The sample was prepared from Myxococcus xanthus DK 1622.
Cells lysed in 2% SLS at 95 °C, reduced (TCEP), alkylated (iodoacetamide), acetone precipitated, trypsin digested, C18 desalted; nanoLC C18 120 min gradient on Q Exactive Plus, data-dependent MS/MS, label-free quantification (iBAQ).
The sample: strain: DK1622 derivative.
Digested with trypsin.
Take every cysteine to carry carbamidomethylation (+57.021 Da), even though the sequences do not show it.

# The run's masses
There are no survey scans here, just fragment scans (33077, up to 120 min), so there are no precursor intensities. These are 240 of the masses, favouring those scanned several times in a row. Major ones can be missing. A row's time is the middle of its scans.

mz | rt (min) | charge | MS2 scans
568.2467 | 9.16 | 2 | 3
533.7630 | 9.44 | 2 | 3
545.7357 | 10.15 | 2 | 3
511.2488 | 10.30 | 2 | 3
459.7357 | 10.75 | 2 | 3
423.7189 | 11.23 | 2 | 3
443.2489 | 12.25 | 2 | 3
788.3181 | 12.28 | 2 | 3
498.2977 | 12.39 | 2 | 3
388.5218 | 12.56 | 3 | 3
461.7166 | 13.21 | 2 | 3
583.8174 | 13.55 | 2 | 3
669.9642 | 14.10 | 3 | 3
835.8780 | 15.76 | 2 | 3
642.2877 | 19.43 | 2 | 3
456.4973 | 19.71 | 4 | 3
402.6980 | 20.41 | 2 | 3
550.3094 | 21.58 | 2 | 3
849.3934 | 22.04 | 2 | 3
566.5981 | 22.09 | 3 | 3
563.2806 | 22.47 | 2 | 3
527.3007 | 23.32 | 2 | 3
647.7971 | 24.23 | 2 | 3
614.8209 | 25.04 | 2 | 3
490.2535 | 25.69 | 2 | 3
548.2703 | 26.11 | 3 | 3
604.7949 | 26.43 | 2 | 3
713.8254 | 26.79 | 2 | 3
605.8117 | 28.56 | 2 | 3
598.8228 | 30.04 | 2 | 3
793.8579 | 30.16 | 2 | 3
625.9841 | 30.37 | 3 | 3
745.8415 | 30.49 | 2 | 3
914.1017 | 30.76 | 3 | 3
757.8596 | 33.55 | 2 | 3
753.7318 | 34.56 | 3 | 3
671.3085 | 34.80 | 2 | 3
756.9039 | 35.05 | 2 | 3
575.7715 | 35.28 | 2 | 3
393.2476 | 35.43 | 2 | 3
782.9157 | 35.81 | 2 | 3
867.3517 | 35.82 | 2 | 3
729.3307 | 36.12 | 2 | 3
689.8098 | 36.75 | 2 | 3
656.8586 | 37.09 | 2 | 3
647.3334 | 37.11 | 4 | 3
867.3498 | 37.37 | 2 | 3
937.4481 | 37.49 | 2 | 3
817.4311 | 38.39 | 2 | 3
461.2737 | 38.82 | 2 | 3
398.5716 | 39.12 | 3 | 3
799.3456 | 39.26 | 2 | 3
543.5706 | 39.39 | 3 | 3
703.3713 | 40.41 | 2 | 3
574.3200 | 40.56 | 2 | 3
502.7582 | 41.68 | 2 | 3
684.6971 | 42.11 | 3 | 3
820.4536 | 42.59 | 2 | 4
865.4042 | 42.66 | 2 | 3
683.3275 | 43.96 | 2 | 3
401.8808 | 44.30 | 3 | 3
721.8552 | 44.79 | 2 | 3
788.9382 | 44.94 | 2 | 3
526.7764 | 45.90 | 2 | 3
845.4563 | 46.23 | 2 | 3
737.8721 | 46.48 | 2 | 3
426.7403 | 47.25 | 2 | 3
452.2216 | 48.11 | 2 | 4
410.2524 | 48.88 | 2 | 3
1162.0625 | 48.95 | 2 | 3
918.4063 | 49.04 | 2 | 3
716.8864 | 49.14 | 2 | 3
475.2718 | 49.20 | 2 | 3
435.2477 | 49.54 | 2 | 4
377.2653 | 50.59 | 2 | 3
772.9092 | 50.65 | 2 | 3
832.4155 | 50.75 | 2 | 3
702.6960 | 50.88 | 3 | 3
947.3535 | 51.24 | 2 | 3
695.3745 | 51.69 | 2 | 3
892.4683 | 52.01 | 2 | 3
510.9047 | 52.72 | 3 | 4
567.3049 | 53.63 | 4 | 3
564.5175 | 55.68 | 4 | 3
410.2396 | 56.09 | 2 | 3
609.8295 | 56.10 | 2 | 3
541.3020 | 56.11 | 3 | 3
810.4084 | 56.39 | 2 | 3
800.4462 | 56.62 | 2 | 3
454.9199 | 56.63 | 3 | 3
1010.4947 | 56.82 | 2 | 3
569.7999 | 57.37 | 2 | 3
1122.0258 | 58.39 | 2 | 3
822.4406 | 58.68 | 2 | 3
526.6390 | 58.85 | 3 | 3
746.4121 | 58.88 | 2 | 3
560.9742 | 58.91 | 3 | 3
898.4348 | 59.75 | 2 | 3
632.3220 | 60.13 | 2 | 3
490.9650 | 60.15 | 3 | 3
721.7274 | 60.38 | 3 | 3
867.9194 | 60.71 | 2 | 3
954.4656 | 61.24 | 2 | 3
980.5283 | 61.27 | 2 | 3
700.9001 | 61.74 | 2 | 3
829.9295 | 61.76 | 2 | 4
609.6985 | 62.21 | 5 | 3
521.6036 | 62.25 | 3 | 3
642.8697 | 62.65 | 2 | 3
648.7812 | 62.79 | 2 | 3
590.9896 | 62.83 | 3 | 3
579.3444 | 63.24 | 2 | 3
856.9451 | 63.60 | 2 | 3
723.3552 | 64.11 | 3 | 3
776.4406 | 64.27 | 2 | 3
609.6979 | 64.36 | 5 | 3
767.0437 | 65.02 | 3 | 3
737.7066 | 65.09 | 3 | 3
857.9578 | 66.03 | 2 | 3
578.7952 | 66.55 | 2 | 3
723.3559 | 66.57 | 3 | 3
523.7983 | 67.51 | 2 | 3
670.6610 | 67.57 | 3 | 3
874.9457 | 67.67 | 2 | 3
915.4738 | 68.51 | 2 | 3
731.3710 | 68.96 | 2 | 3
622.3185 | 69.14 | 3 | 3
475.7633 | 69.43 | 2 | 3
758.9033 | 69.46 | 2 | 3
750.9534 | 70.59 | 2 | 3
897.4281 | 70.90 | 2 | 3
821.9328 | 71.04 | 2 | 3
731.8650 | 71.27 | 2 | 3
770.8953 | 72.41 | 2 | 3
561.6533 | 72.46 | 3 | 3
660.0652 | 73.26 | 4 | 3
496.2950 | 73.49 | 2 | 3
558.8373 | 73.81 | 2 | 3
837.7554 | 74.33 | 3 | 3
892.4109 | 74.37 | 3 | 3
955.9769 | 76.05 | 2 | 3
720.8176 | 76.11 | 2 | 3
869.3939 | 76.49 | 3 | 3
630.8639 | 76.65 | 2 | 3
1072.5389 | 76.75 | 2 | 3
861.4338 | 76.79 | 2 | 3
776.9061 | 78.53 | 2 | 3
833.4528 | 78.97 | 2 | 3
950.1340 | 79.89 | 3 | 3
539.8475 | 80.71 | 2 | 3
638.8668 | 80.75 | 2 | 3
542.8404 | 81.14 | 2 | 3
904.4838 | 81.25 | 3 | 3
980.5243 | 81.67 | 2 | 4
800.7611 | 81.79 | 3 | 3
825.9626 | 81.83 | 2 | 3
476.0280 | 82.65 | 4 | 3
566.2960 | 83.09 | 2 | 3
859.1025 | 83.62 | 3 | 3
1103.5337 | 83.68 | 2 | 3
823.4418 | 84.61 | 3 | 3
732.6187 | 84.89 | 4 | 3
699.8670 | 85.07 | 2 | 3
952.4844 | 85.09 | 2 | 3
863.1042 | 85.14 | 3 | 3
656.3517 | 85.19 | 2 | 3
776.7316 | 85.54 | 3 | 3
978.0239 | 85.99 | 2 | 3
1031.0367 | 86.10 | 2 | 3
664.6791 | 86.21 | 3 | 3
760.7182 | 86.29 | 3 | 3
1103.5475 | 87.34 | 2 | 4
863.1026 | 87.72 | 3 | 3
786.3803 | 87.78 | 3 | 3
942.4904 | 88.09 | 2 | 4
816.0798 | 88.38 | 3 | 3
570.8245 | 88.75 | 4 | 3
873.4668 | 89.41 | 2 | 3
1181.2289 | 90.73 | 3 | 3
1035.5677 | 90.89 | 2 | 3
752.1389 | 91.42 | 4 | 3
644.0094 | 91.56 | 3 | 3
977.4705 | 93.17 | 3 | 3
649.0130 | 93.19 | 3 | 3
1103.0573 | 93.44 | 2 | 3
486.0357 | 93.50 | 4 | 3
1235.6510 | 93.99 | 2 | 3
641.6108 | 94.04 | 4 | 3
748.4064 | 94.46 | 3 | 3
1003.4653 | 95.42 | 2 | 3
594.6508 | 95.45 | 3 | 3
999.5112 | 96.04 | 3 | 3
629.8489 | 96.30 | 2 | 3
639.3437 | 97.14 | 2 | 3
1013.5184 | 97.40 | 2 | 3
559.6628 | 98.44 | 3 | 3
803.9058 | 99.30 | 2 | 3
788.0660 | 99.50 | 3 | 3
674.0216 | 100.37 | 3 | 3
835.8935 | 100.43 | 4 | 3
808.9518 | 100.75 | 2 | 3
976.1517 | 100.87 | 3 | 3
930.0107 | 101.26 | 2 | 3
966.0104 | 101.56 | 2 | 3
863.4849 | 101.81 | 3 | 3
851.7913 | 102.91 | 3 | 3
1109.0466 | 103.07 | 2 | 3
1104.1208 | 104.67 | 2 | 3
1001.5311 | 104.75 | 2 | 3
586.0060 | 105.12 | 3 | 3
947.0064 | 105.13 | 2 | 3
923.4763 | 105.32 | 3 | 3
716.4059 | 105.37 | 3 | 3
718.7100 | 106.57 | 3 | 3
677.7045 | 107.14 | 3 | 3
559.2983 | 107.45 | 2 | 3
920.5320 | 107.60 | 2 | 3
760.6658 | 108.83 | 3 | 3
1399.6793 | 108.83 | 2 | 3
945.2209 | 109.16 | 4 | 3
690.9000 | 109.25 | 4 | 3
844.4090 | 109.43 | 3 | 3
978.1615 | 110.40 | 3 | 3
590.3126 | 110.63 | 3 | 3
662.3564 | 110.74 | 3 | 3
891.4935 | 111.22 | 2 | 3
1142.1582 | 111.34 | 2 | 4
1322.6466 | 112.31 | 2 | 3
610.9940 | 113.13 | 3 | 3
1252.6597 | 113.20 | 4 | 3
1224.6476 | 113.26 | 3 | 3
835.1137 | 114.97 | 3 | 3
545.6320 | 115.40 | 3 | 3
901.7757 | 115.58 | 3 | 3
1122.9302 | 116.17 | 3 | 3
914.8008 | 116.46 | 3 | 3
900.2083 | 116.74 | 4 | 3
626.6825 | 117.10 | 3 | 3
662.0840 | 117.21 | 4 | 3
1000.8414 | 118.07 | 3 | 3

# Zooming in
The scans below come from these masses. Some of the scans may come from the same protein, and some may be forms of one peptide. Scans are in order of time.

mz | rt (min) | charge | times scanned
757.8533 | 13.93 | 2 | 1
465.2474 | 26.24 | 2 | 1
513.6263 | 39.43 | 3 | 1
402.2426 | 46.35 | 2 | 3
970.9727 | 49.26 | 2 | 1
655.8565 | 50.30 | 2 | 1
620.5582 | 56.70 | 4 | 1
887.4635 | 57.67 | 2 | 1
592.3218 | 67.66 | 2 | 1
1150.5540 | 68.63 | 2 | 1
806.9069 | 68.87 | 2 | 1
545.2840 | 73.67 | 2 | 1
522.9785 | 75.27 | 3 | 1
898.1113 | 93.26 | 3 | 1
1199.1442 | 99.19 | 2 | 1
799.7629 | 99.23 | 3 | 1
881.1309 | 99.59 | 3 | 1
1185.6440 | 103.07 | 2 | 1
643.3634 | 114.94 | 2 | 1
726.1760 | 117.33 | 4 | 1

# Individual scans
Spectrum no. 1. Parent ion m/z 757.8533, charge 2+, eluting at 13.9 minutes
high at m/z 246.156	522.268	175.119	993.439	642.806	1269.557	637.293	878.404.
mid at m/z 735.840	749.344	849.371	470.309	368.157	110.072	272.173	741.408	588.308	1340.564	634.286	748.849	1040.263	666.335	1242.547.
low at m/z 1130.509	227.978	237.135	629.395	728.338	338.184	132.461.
ID: TEHAARPDDFEAR
ID confidence: almost certain, 99%
Peak labels:
y2+	246.16
y4+	522.27
y1+	175.12
b9+	993.44
y11++	642.81
b11+	1269.56
y5+	637.29
b8+	878.40
p-NH3++	749.34
y7+	849.37
b3+	368.16
immonium H	110.07
y11-NH3++	634.29
p-H2O++	748.85
b6+	666.34
y10-NH3+	1130.51

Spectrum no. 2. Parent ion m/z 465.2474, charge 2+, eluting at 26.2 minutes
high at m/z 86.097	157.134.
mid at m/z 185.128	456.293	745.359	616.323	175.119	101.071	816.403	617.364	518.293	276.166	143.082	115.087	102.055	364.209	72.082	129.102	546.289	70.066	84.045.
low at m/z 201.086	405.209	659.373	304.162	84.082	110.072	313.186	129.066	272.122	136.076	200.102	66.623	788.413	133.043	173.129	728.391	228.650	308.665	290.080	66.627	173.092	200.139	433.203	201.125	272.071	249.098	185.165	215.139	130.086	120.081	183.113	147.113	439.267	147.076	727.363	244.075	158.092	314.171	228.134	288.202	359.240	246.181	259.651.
ID: LAECPALR
ID confidence: almost certain, 99%
Peak labels:
immonium L/I	86.10
a2+	157.13
b2+	185.13
y4+	456.29
y6+	745.36
y5+	616.32
y1+	175.12
y7+	816.40
immonium E	102.06
immonium P	70.07
immonium E-H2O	84.05
internal AE	201.09
immonium C(cam)	133.04
y4++	228.65
y5++	308.67
internal EC	290.08
internal AE-CO	173.09
internal EC-H2O	272.07
y4-NH3+	439.27
y1-NH3+	158.09
b3+	314.17
y2+	288.20
y3+	359.24
Probable second peptide in the scan: LAQVIETR [z=2] - y2+ 276.17, b3+ 313.19, y3+ 405.21, y4+ 518.29, y5+ 617.36

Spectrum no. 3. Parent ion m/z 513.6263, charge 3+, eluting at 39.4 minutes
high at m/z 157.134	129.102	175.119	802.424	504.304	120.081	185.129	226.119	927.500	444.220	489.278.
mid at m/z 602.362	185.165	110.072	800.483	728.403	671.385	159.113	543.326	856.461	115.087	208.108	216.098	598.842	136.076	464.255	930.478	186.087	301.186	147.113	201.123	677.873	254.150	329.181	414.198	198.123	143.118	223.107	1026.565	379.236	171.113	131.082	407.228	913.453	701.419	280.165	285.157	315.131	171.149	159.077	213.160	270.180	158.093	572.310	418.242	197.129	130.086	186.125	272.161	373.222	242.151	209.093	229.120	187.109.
ID: ALSAGLVAQGVKPGDR
ID confidence: almost certain, 99%
Peak labels:
a2+	157.13
y1+	175.12
b2+	185.13
y9+	927.50
y4+	444.22
y7+	728.40
y6+	671.39
y8+	856.46
internal SAG	216.10
y12++	598.84
y9++	464.26
y14++	677.87
b3-H2O+	254.15
internal LSAG	329.18
y10+	1026.57
internal QGV	285.16
internal GLV	270.18
y1-NH3+	158.09
y5+	572.31
b3+	272.16
internal AGL	242.15

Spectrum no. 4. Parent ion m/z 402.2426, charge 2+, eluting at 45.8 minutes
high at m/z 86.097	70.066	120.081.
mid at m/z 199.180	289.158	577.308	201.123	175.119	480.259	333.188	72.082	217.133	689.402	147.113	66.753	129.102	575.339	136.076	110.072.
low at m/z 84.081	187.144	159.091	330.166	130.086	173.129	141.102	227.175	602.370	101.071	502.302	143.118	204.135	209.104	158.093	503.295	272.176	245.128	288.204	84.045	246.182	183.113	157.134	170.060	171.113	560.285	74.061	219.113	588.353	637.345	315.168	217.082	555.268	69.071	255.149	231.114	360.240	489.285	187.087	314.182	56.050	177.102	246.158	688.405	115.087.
ID: LIPFSAR
ID confidence: almost certain, 99%
Peak labels:
immonium L/I	86.10
immonium P	70.07
immonium F	120.08
a2+	199.18
y5++	289.16
y5+	577.31
y1+	175.12
y4+	480.26
y3+	333.19
internal PF-CO	217.13
b2+	227.18
y1-NH3+	158.09
internal PF	245.13
y5-NH3+	560.29
y2+	246.16

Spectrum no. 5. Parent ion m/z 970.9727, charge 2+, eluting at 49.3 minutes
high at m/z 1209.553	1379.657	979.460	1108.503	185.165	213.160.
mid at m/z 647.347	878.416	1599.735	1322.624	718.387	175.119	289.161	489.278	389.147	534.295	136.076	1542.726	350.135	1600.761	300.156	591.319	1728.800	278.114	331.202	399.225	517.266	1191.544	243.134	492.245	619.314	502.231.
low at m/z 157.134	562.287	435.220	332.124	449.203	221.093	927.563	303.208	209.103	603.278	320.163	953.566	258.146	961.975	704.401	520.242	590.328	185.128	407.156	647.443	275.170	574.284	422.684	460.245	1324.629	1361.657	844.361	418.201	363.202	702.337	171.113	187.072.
ID: VLEGYGLTETCAGTTVNR
ID confidence: almost certain, 99%
Peak labels:
y11+	1209.55
y13+	1379.66
y9+	979.46
y10+	1108.50
a2+	185.17
b2+	213.16
y6+	647.35
y8+	878.42
y15+	1599.74
y12+	1322.62
y7+	718.39
y1+	175.12
y2+	289.16
y4+	489.28
a5+	534.30
immonium Y	136.08
y14+	1542.73
internal EGY	350.14
internal LEG	300.16
y16+	1728.80
internal GYG	278.11
b4+	399.23
y11-H2O+	1191.54
internal LE	243.13
b6+	619.31
b5+	562.29
internal YGLT	435.22
internal EGY-H2O	332.12
internal GY	221.09
p-H2O++	961.98
y5+	590.33
internal EGYG	407.16
y13-H2O+	1361.66
internal GL	171.11
internal EG	187.07

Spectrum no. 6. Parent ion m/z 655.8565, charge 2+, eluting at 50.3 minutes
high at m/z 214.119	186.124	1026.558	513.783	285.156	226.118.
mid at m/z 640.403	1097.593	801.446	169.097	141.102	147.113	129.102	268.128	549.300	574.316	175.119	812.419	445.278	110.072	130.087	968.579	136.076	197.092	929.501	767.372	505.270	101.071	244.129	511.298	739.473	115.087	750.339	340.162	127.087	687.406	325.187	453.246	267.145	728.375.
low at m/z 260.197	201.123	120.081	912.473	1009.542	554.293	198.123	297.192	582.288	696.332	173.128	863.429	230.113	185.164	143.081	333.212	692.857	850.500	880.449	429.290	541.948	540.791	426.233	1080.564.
ID: NVAPQNLENALK
ID confidence: almost certain, 99%
Peak labels:
b2+	214.12
a2+	186.12
y9+	1026.56
y9++	513.78
b3+	285.16
internal PQ	226.12
y10+	1097.59
y7+	801.45
internal AP	169.10
internal AP-CO	141.10
y1+	147.11
y1-H2O+	129.10
b3-NH3+	268.13
y10++	549.30
y5+	574.32
y4+	445.28
y1-NH3+	130.09
b2-NH3+	197.09
y8+	929.50
y9-NH3++	505.27
immonium Q	101.07
internal PQN	340.16
y6+	687.41
internal PQNL	453.25
b3-H2O+	267.15
y2+	260.20
y8-NH3+	912.47
internal PQ-CO	198.12
internal PQNLE	582.29
internal PQNLEN	696.33
y10-NH3++	540.79
y10-NH3+	1080.56

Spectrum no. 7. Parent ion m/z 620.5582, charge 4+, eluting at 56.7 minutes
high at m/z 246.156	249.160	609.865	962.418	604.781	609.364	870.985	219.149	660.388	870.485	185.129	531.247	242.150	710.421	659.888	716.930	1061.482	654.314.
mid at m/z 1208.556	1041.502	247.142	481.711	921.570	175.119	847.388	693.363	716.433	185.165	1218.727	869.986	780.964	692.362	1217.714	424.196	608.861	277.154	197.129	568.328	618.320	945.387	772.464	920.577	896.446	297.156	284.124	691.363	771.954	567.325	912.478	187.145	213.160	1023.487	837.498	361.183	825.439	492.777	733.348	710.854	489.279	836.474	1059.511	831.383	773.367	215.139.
ID: YILNHSETTLVFVDNDEKDAR
ID confidence: almost certain, 99%
Peak labels:
y2+	246.16
a2+	249.16
y8+	962.42
y10++	604.78
y9++	531.25
y9+	1061.48
y11++	654.31
y10+	1208.56
b9-H2O+	1041.50
y8++	481.71
y1+	175.12
y7+	847.39
y7++	424.20
b2+	277.15
y5+	618.32
y8-NH3+	945.39
y3+	361.18
y6+	733.35
y12++	710.85
y4+	489.28
b9+	1059.51

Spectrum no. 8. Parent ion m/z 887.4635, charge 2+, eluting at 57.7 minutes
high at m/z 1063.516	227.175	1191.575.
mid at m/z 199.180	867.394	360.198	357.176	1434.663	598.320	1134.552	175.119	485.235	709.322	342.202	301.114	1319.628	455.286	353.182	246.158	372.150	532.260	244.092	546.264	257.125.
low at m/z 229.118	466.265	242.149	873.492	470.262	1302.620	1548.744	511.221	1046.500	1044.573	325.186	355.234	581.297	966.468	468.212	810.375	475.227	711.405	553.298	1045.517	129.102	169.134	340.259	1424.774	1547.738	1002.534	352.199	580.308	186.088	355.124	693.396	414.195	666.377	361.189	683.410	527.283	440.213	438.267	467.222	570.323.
ID: LLLDQGAPVGTYADNAR
ID confidence: almost certain, 99%
Peak labels:
y10+	1063.52
b2+	227.18
y12+	1191.58
a2+	199.18
y8+	867.39
y3+	360.20
internal LDQ	357.18
y14+	1434.66
y11+	1134.55
y1+	175.12
y6+	709.32
internal LLD	342.20
internal DQG	301.11
y13+	1319.63
b4+	455.29
y2+	246.16
internal DQGA	372.15
y10++	532.26
internal DQ	244.09
y5+	546.26
internal QGA	257.13
internal LD	229.12
internal LLDQ	470.26
y13-NH3+	1302.62
y15+ isotope	1548.74
y10-NH3+	1046.50
internal GAPV	325.19
y9+	966.47
y7+	810.38
y4+	475.23
b7+	711.41
y10-H2O+	1045.52
b3+	340.26
y15+	1547.74
internal QG	186.09
b7-H2O+	693.40
internal LDQG	414.20
a7+	683.41

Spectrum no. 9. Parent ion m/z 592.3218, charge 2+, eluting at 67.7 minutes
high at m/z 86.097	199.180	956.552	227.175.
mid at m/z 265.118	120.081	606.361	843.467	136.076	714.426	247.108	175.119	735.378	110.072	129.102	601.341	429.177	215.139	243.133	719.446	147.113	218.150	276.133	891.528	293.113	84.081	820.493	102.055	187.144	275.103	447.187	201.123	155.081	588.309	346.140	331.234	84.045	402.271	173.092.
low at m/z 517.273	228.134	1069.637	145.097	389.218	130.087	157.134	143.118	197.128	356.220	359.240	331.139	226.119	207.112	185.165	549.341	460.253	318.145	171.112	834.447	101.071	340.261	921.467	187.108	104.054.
ID: EYATLGFALAK
ID confidence: almost certain, 99%
Peak labels:
immonium L/I	86.10
a2+	265.12
immonium F	120.08
y6+	606.36
immonium Y	136.08
y1-H2O+	129.10
internal TL	215.14
y7+	719.45
y1+	147.11
y2+	218.15
internal GFA	276.13
y9+	891.53
b2+	293.11
immonium K-NH3	84.08
y8+	820.49
a1+	102.06
internal TL-CO	187.14
b2-H2O+	275.10
b4-H2O+	447.19
y2-NH3+	201.12
internal AT-H2O	155.08
b3-H2O+	346.14
y3+	331.23
immonium E-H2O	84.05
y4+	402.27
internal AT	173.09
internal AT-CO	145.10
internal LGFA	389.22
y1-NH3+	130.09
internal LG-CO	143.12
internal TL-H2O	197.13
y5+	549.34
internal LG	171.11
Probable second peptide in the scan: ILLEINQAIR [z=2] - y1+ 175.12, b2+ 227.18, b3+ 340.26, y3+ 359.24, y5+ 601.34, y6+ 714.43, y7+ 843.47, y8+ 956.55, y9+ 1069.64

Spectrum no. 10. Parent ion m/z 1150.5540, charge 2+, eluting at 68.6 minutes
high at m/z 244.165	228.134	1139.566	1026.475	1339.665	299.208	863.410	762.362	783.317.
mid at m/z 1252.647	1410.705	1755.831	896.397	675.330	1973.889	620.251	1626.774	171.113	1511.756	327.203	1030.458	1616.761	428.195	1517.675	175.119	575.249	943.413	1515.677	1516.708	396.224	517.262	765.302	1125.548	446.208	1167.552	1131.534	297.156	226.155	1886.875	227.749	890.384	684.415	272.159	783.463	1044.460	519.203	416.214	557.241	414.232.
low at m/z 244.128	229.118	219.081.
ID: VAGVSMEDTASIIYTSGTTGDPK
ID confidence: almost certain, 99%
Peak labels:
y2+	244.17
b3+	228.13
y11+	1139.57
y10+	1026.48
y13+	1339.67
a4+	299.21
y9+	863.41
y8+	762.36
y12+	1252.65
y14+	1410.71
y17+	1755.83
y7+	675.33
y19+	1973.89
y16+	1626.77
b2+	171.11
y15+	1511.76
b4+	327.20
b11-H2O+	1030.46
b10-H2O+	943.41
b5-H2O+	396.22
y5+	517.26
y2-H2O+	226.16
y18+	1886.88
b9+	890.38
internal ASI	272.16
y4+	416.21
b5+	414.23
internal GVS	244.13
internal SM	219.08

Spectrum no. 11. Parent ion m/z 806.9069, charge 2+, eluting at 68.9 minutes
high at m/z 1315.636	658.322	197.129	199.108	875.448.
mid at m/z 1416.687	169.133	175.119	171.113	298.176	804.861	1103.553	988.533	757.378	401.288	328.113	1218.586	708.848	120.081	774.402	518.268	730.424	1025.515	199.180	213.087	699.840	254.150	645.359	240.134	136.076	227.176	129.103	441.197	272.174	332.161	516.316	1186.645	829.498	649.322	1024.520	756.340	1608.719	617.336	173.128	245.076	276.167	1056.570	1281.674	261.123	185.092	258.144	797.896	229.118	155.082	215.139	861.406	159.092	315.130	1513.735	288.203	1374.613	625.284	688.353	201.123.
ID: VPTPDDLTEEDLLR
ID confidence: almost certain, 99%
Peak labels:
y11+	1315.64
y11++	658.32
b2+	197.13
internal PT	199.11
y7+	875.45
y12+	1416.69
a2+	169.13
y1+	175.12
internal PT-CO	171.11
b3+	298.18
y9+	1103.55
y8+	988.53
y13++	757.38
y3+	401.29
internal PDD	328.11
y10+	1218.59
y12++	708.85
y6+	774.40
internal LL-CO	199.18
internal PD	213.09
y12-H2O++	699.84
y5+	645.36
internal LL	227.18
internal PDDL	441.20
y4+	516.32
y11-H2O++	649.32
internal ED	245.08
internal PD-CO	185.09
p-H2O++	797.90
internal DL	229.12
internal LT	215.14
y13+	1513.74
y2+	288.20
b6+	625.28
internal DL-CO	201.12

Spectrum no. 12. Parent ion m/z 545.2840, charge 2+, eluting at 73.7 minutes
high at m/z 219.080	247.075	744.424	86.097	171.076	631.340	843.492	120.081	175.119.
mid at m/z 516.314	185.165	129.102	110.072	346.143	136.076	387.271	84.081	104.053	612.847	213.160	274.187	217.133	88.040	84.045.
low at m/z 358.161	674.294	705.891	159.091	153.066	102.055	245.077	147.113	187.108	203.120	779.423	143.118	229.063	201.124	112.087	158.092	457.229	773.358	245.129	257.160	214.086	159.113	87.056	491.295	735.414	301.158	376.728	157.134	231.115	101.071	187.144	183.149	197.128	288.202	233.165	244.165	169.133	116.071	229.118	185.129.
ID: DMVLDELVR
ID confidence: almost certain, 99%
Peak labels:
a2+	219.08
b2+	247.08
y6+	744.42
immonium L/I	86.10
y5+	631.34
y7+	843.49
y1+	175.12
y4+	516.31
internal VL-CO	185.17
b3+	346.14
y3+	387.27
immonium M	104.05
internal VL	213.16
y2+	274.19
a1+	88.04
immonium E-H2O	84.05
internal LDE	358.16
immonium E	102.06
internal DE	245.08
internal MV-CO	203.12
b2-H2O+	229.06
internal LD-CO	201.12
immonium R-NH3	112.09
y1-NH3+	158.09
internal VLDE	457.23
y2-NH3+	257.16
internal MV	231.12
internal LD	229.12

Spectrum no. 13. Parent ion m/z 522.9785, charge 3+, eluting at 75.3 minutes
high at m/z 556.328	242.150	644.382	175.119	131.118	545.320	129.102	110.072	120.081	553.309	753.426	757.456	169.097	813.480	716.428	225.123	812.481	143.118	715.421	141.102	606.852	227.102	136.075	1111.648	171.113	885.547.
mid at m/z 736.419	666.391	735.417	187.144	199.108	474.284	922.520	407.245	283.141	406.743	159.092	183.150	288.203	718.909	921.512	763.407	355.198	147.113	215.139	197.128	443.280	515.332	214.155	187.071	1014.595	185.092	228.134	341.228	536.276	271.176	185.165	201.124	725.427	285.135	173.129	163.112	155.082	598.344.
ID: LQLTPEKLEQLVR
ID confidence: almost certain, 98%
Peak labels:
y9++	556.33
b2+	242.15
y1+	175.12
y6+	757.46
b2-NH3+	225.12
y10++	606.85
y9+	1111.65
y7+	885.55
y12-NH3++	718.91
internal PEK	355.20
y7++	443.28
y4+	515.33
a2+	214.16
y8+	1014.60
y10-NH3++	598.34

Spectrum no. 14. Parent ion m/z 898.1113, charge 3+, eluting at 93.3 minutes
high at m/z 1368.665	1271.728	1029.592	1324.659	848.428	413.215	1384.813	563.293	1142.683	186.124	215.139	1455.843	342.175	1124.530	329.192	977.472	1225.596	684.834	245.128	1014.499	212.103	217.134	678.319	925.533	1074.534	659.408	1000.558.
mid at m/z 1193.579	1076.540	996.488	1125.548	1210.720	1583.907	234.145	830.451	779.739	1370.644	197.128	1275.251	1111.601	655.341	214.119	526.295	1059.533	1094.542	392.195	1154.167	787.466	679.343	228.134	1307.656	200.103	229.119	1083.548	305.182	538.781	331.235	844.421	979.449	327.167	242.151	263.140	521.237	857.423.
ID: VVNATGHFSTPNVPFFEGIDSFPGR
ID confidence: highly likely, 90%
Peak labels:
y12+	1368.67
b13+	1324.66
y8+	848.43
y5+	563.29
y10+	1124.53
y3+	329.19
y9+	977.47
b12+	1225.60
y12++	684.83
b10+	1014.50
y6+	678.32
b10-H2O+	996.49
b11-NH3+	1094.54
internal PFF	392.20
b7+	679.34
b13-NH3+	1307.66
internal PFFE	521.24

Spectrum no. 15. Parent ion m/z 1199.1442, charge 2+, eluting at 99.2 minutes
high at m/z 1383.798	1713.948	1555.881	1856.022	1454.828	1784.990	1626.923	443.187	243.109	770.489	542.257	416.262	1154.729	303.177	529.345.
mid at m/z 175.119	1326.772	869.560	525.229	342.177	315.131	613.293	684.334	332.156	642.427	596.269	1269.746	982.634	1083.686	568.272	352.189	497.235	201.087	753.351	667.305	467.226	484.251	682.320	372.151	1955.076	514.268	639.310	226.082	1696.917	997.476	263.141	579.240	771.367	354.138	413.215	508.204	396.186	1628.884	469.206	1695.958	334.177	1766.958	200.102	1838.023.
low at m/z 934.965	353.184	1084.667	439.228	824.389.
ID: AENQVAASATAGGDATLVQLLIQR
ID confidence: almost certain, 99%
Peak labels:
y13+	1383.80
y17+	1713.95
y15+	1555.88
y19+	1856.02
y14+	1454.83
y18+	1784.99
y16+	1626.92
b4+	443.19
internal NQ	243.11
y6+	770.49
b5+	542.26
y3+	416.26
y10+	1154.73
y2+	303.18
y4+	529.35
y1+	175.12
y12+	1326.77
y7+	869.56
b5-NH3+	525.23
internal NQV	342.18
b3+	315.13
b6+	613.29
b7+	684.33
y5+	642.43
b6-NH3+	596.27
y11+	1269.75
y8+	982.63
y9+	1083.69
b2+	201.09
b8-H2O+	753.35
b7-NH3+	667.31
internal ENQ	372.15
y20+	1955.08
y17-NH3+	1696.92
b8+	771.37
internal ENQ-H2O	354.14
internal NQVA	413.22
y17-H2O+	1695.96
y18-H2O+	1766.96
y19-H2O+	1838.02
b9-H2O+	824.39

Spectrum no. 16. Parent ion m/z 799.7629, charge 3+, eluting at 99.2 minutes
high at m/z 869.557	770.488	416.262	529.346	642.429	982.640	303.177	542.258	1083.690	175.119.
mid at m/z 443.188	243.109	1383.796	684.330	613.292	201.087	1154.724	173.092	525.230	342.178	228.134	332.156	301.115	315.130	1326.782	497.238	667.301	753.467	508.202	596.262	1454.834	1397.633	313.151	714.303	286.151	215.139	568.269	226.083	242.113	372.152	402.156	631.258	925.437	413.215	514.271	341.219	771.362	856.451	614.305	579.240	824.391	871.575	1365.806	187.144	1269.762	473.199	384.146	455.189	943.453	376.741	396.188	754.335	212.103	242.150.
Same neutral mass as scan 15, at another charge and at about the same time. The peaks in common include that scan's y7+, y8+, y9+, y10+, y11+, y12+, y13+ and y14+.
ID: AENQVAASATAGGDATLVQLLIQR
ID confidence: almost certain, 99%
Peak labels:
y7+	869.56
y6+	770.49
y3+	416.26
y4+	529.35
y5+	642.43
y8+	982.64
y2+	303.18
b5+	542.26
y9+	1083.69
y1+	175.12
b4+	443.19
internal NQ	243.11
y13+	1383.80
b7+	684.33
b6+	613.29
b2+	201.09
y10+	1154.72
a2+	173.09
b5-NH3+	525.23
internal NQV	342.18
internal QV	228.13
internal AGGD	301.12
b3+	315.13
y12+	1326.78
b7-NH3+	667.30
y6-NH3+	753.47
b6-NH3+	596.26
y14+	1454.83
b16-H2O+	1397.63
y2-NH3+	286.15
internal TL	215.14
internal ENQ	372.15
b10-H2O+	925.44
internal NQVA	413.22
internal LVQ	341.22
b8+	771.36
b9-H2O+	824.39
internal TL-CO	187.14
y11+	1269.76
b10+	943.45
b8-NH3+	754.34
internal QL	242.15

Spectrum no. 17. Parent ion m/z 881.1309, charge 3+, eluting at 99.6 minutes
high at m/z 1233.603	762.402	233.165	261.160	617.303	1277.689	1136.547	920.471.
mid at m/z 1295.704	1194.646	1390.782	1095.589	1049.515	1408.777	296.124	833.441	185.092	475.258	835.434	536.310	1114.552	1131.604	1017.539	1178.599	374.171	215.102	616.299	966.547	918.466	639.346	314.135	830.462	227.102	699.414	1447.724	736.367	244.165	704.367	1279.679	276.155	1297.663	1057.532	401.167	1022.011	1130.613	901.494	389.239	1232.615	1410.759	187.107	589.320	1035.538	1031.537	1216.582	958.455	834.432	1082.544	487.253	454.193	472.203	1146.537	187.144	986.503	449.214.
ID: FLVDVLAAHEVTLPSESAPEFLEK
ID confidence: almost certain, 99%
Peak labels:
y11+	1233.60
y6+	762.40
a2+	233.17
b2+	261.16
y11++	617.30
b12-H2O+	1277.69
y10+	1136.55
y8+	920.47
b12+	1295.70
b11+	1194.65
b13-H2O+	1390.78
b10+	1095.59
y9+	1049.52
b13+	1408.78
internal PSE-H2O	296.12
y7+	833.44
internal PS	185.09
b4+	475.26
y4+	536.31
internal PEF	374.17
internal VD	215.10
internal PEFLE	616.30
b9+	966.55
b12-H2O++	639.35
internal PSE	314.14
internal PE	227.10
y13+	1447.72
y2+	276.16
internal PSES	401.17
y3+	389.24
internal VD-CO	187.11
y11-NH3+	1216.58
internal PEFL	487.25
internal PSESA	472.20

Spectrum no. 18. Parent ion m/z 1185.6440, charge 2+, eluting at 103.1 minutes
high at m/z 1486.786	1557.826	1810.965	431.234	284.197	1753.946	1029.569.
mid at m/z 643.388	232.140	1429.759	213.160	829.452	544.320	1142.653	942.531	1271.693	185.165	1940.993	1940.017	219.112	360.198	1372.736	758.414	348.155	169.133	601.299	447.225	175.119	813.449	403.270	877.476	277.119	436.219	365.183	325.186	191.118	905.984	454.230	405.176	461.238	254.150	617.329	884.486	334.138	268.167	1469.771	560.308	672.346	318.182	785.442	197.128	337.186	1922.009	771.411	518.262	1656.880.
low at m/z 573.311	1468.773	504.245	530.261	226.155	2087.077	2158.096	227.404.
ID: IVAFEGPVAGGTELSLADVIAQGR
ID confidence: highly likely, 90%
Peak labels:
y15+	1486.79
y16+	1557.83
y19+	1810.97
y4+	431.23
b3+	284.20
y18+	1753.95
y10+	1029.57
y6+	643.39
y2+	232.14
y14+	1429.76
b2+	213.16
y8+	829.45
y5+	544.32
y11+	1142.65
y9+	942.53
y12+	1271.69
a2+	185.17
internal AF	219.11
y3+	360.20
y13+	1372.74
y7+	758.41
internal AFE	348.16
internal PV-CO	169.13
internal VAFE	447.23
y1+	175.12
b8+	813.45
y18++	877.48
internal FE	277.12
internal GPVA	325.19
internal AF-CO	191.12
y19++	905.98
internal AFEG	405.18
internal GPV	254.15
b6+	617.33
b9+	884.49
internal FEG	334.14
internal PVA	268.17
y15-NH3+	1469.77
b5+	560.31
internal VAF	318.18
internal PV	197.13
b20-H2O+	1922.01
y17+	1656.88
y15-H2O+	1468.77
y21+	2087.08
y22+	2158.10

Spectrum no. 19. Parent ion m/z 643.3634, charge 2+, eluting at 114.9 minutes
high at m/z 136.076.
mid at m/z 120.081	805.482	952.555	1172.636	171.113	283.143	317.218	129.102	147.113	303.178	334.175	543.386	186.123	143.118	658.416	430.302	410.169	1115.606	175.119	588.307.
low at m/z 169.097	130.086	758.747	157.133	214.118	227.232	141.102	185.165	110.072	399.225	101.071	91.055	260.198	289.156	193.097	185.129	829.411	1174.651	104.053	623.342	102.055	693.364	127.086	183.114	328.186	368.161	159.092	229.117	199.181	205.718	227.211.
ID: IGYFFDLLGLK
ID confidence: almost certain, 99%
Peak labels:
immonium Y	136.08
immonium F	120.08
y7+	805.48
y8+	952.56
y10+	1172.64
b2+	171.11
y3+	317.22
y1-H2O+	129.10
y1+	147.11
b3+	334.18
y5+	543.39
a2+	143.12
y6+	658.42
y4+	430.30
internal FFD	410.17
y9+	1115.61
y1-NH3+	130.09
internal DLLG	399.23
y2+	260.20
internal GYF	368.16
internal DL	229.12

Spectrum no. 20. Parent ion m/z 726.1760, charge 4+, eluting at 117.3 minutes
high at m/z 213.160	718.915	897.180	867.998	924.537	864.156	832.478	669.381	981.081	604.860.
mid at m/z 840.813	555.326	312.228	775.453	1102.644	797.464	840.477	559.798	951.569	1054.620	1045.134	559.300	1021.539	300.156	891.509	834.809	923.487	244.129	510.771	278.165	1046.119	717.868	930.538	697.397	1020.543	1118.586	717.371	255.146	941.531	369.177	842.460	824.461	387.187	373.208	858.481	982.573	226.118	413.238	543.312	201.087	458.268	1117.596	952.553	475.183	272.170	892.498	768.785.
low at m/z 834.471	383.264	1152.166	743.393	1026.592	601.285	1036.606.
ID: LVVAESVDKLLANLVETRPSVLPSVPR
ID confidence: almost certain, 99%
Peak labels:
b2+	213.16
y13++	718.92
y25+++	897.18
y16++	868.00
y17++	924.54
y24+++	864.16
y15++	832.48
y12++	669.38
y18++	981.08
y11++	604.86
y23+++ isotope	840.81
y5+	555.33
b3+	312.23
y14++	775.45
y20++	1102.64
y22+++	797.46
y23+++	840.48
y9+	951.57
b10+	1054.62
y19++	1045.13
internal VAE	300.16
internal DK	244.13
y5++	278.17
y2-NH3+	255.15
b9+	941.53
internal VAES	387.19
internal AE	201.09
y4+	458.27
y2+	272.17
b4+	383.26
y21++	1152.17
b10-H2O+	1036.61

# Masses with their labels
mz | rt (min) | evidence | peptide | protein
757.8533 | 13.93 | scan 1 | TEHAARPDDFEAR | Long-chain-fatty-acid--CoA ligase (Q1D855)
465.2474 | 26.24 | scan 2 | LAECPALR | Long-chain-fatty-acid--CoA ligase (Q1D855)
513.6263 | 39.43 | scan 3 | ALSAGLVAQGVKPGDR | Long-chain-fatty-acid--CoA ligase (Q1D855)
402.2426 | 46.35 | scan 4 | LIPFSAR | Trigger factor (Q1CZ89)
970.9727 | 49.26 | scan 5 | VLEGYGLTETCAGTTVNR | Long-chain-fatty-acid--CoA ligase (Q1D855)
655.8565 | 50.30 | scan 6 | NVAPQNLENALK | Long-chain-fatty-acid--CoA ligase (Q1D855)
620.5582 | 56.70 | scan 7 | YILNHSETTLVFVDNDEKDAR | Long-chain-fatty-acid--CoA ligase (Q1D855)
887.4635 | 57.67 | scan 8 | LLLDQGAPVGTYADNAR | Long-chain-fatty-acid--CoA ligase (Q1D855)
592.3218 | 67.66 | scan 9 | EYATLGFALAK | Long-chain-fatty-acid--CoA ligase (Q1D855)
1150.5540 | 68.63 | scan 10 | VAGVSMEDTASIIYTSGTTGDPK | Long-chain-fatty-acid--CoA ligase (Q1D855)
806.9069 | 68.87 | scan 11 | VPTPDDLTEEDLLR | Trigger factor (Q1CZ89)
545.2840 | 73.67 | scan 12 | DMVLDELVR | Trigger factor (Q1CZ89)
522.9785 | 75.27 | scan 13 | LQLTPEKLEQLVR | Trigger factor (Q1CZ89)
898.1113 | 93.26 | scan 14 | VVNATGHFSTPNVPFFEGIDSFPGR | Trimethylamine monooxygenase (Q1DEZ8)
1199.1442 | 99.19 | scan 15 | AENQVAASATAGGDATLVQLLIQR | Long-chain-fatty-acid--CoA ligase (Q1D855)
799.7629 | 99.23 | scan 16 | AENQVAASATAGGDATLVQLLIQR | Long-chain-fatty-acid--CoA ligase (Q1D855)
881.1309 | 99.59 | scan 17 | FLVDVLAAHEVTLPSESAPEFLEK | Trigger factor (Q1CZ89)
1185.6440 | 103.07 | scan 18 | IVAFEGPVAGGTELSLADVIAQGR | Long-chain-fatty-acid--CoA ligase (Q1D855)
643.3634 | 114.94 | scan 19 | IGYFFDLLGLK | Long-chain-fatty-acid--CoA ligase (Q1D855)
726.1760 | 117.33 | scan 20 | LVVAESVDKLLANLVETRPSVLPSVPR | Long-chain-fatty-acid--CoA ligase (Q1D855)

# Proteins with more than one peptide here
- Scans 1, 2, 3, 5, 6, 7, 8, 9, 10, 15, 16, 18, 19 and 20: 13 peptides of Long-chain-fatty-acid--CoA ligase (MXAN_2959, Q1D855). These scans cover residues 3-26, 57-72, 111-131, 143-150, 152-211, 264-290, 333-343, 376-404, 489-500 and 532-548 of its 620 residues.
- Scans 4, 11, 12, 13 and 17: 5 peptides of Trigger factor (MXAN_6153, Q1CZ89). These scans cover residues 83-96, 135-141, 193-216, 248-256 and 329-341 of its 396 residues.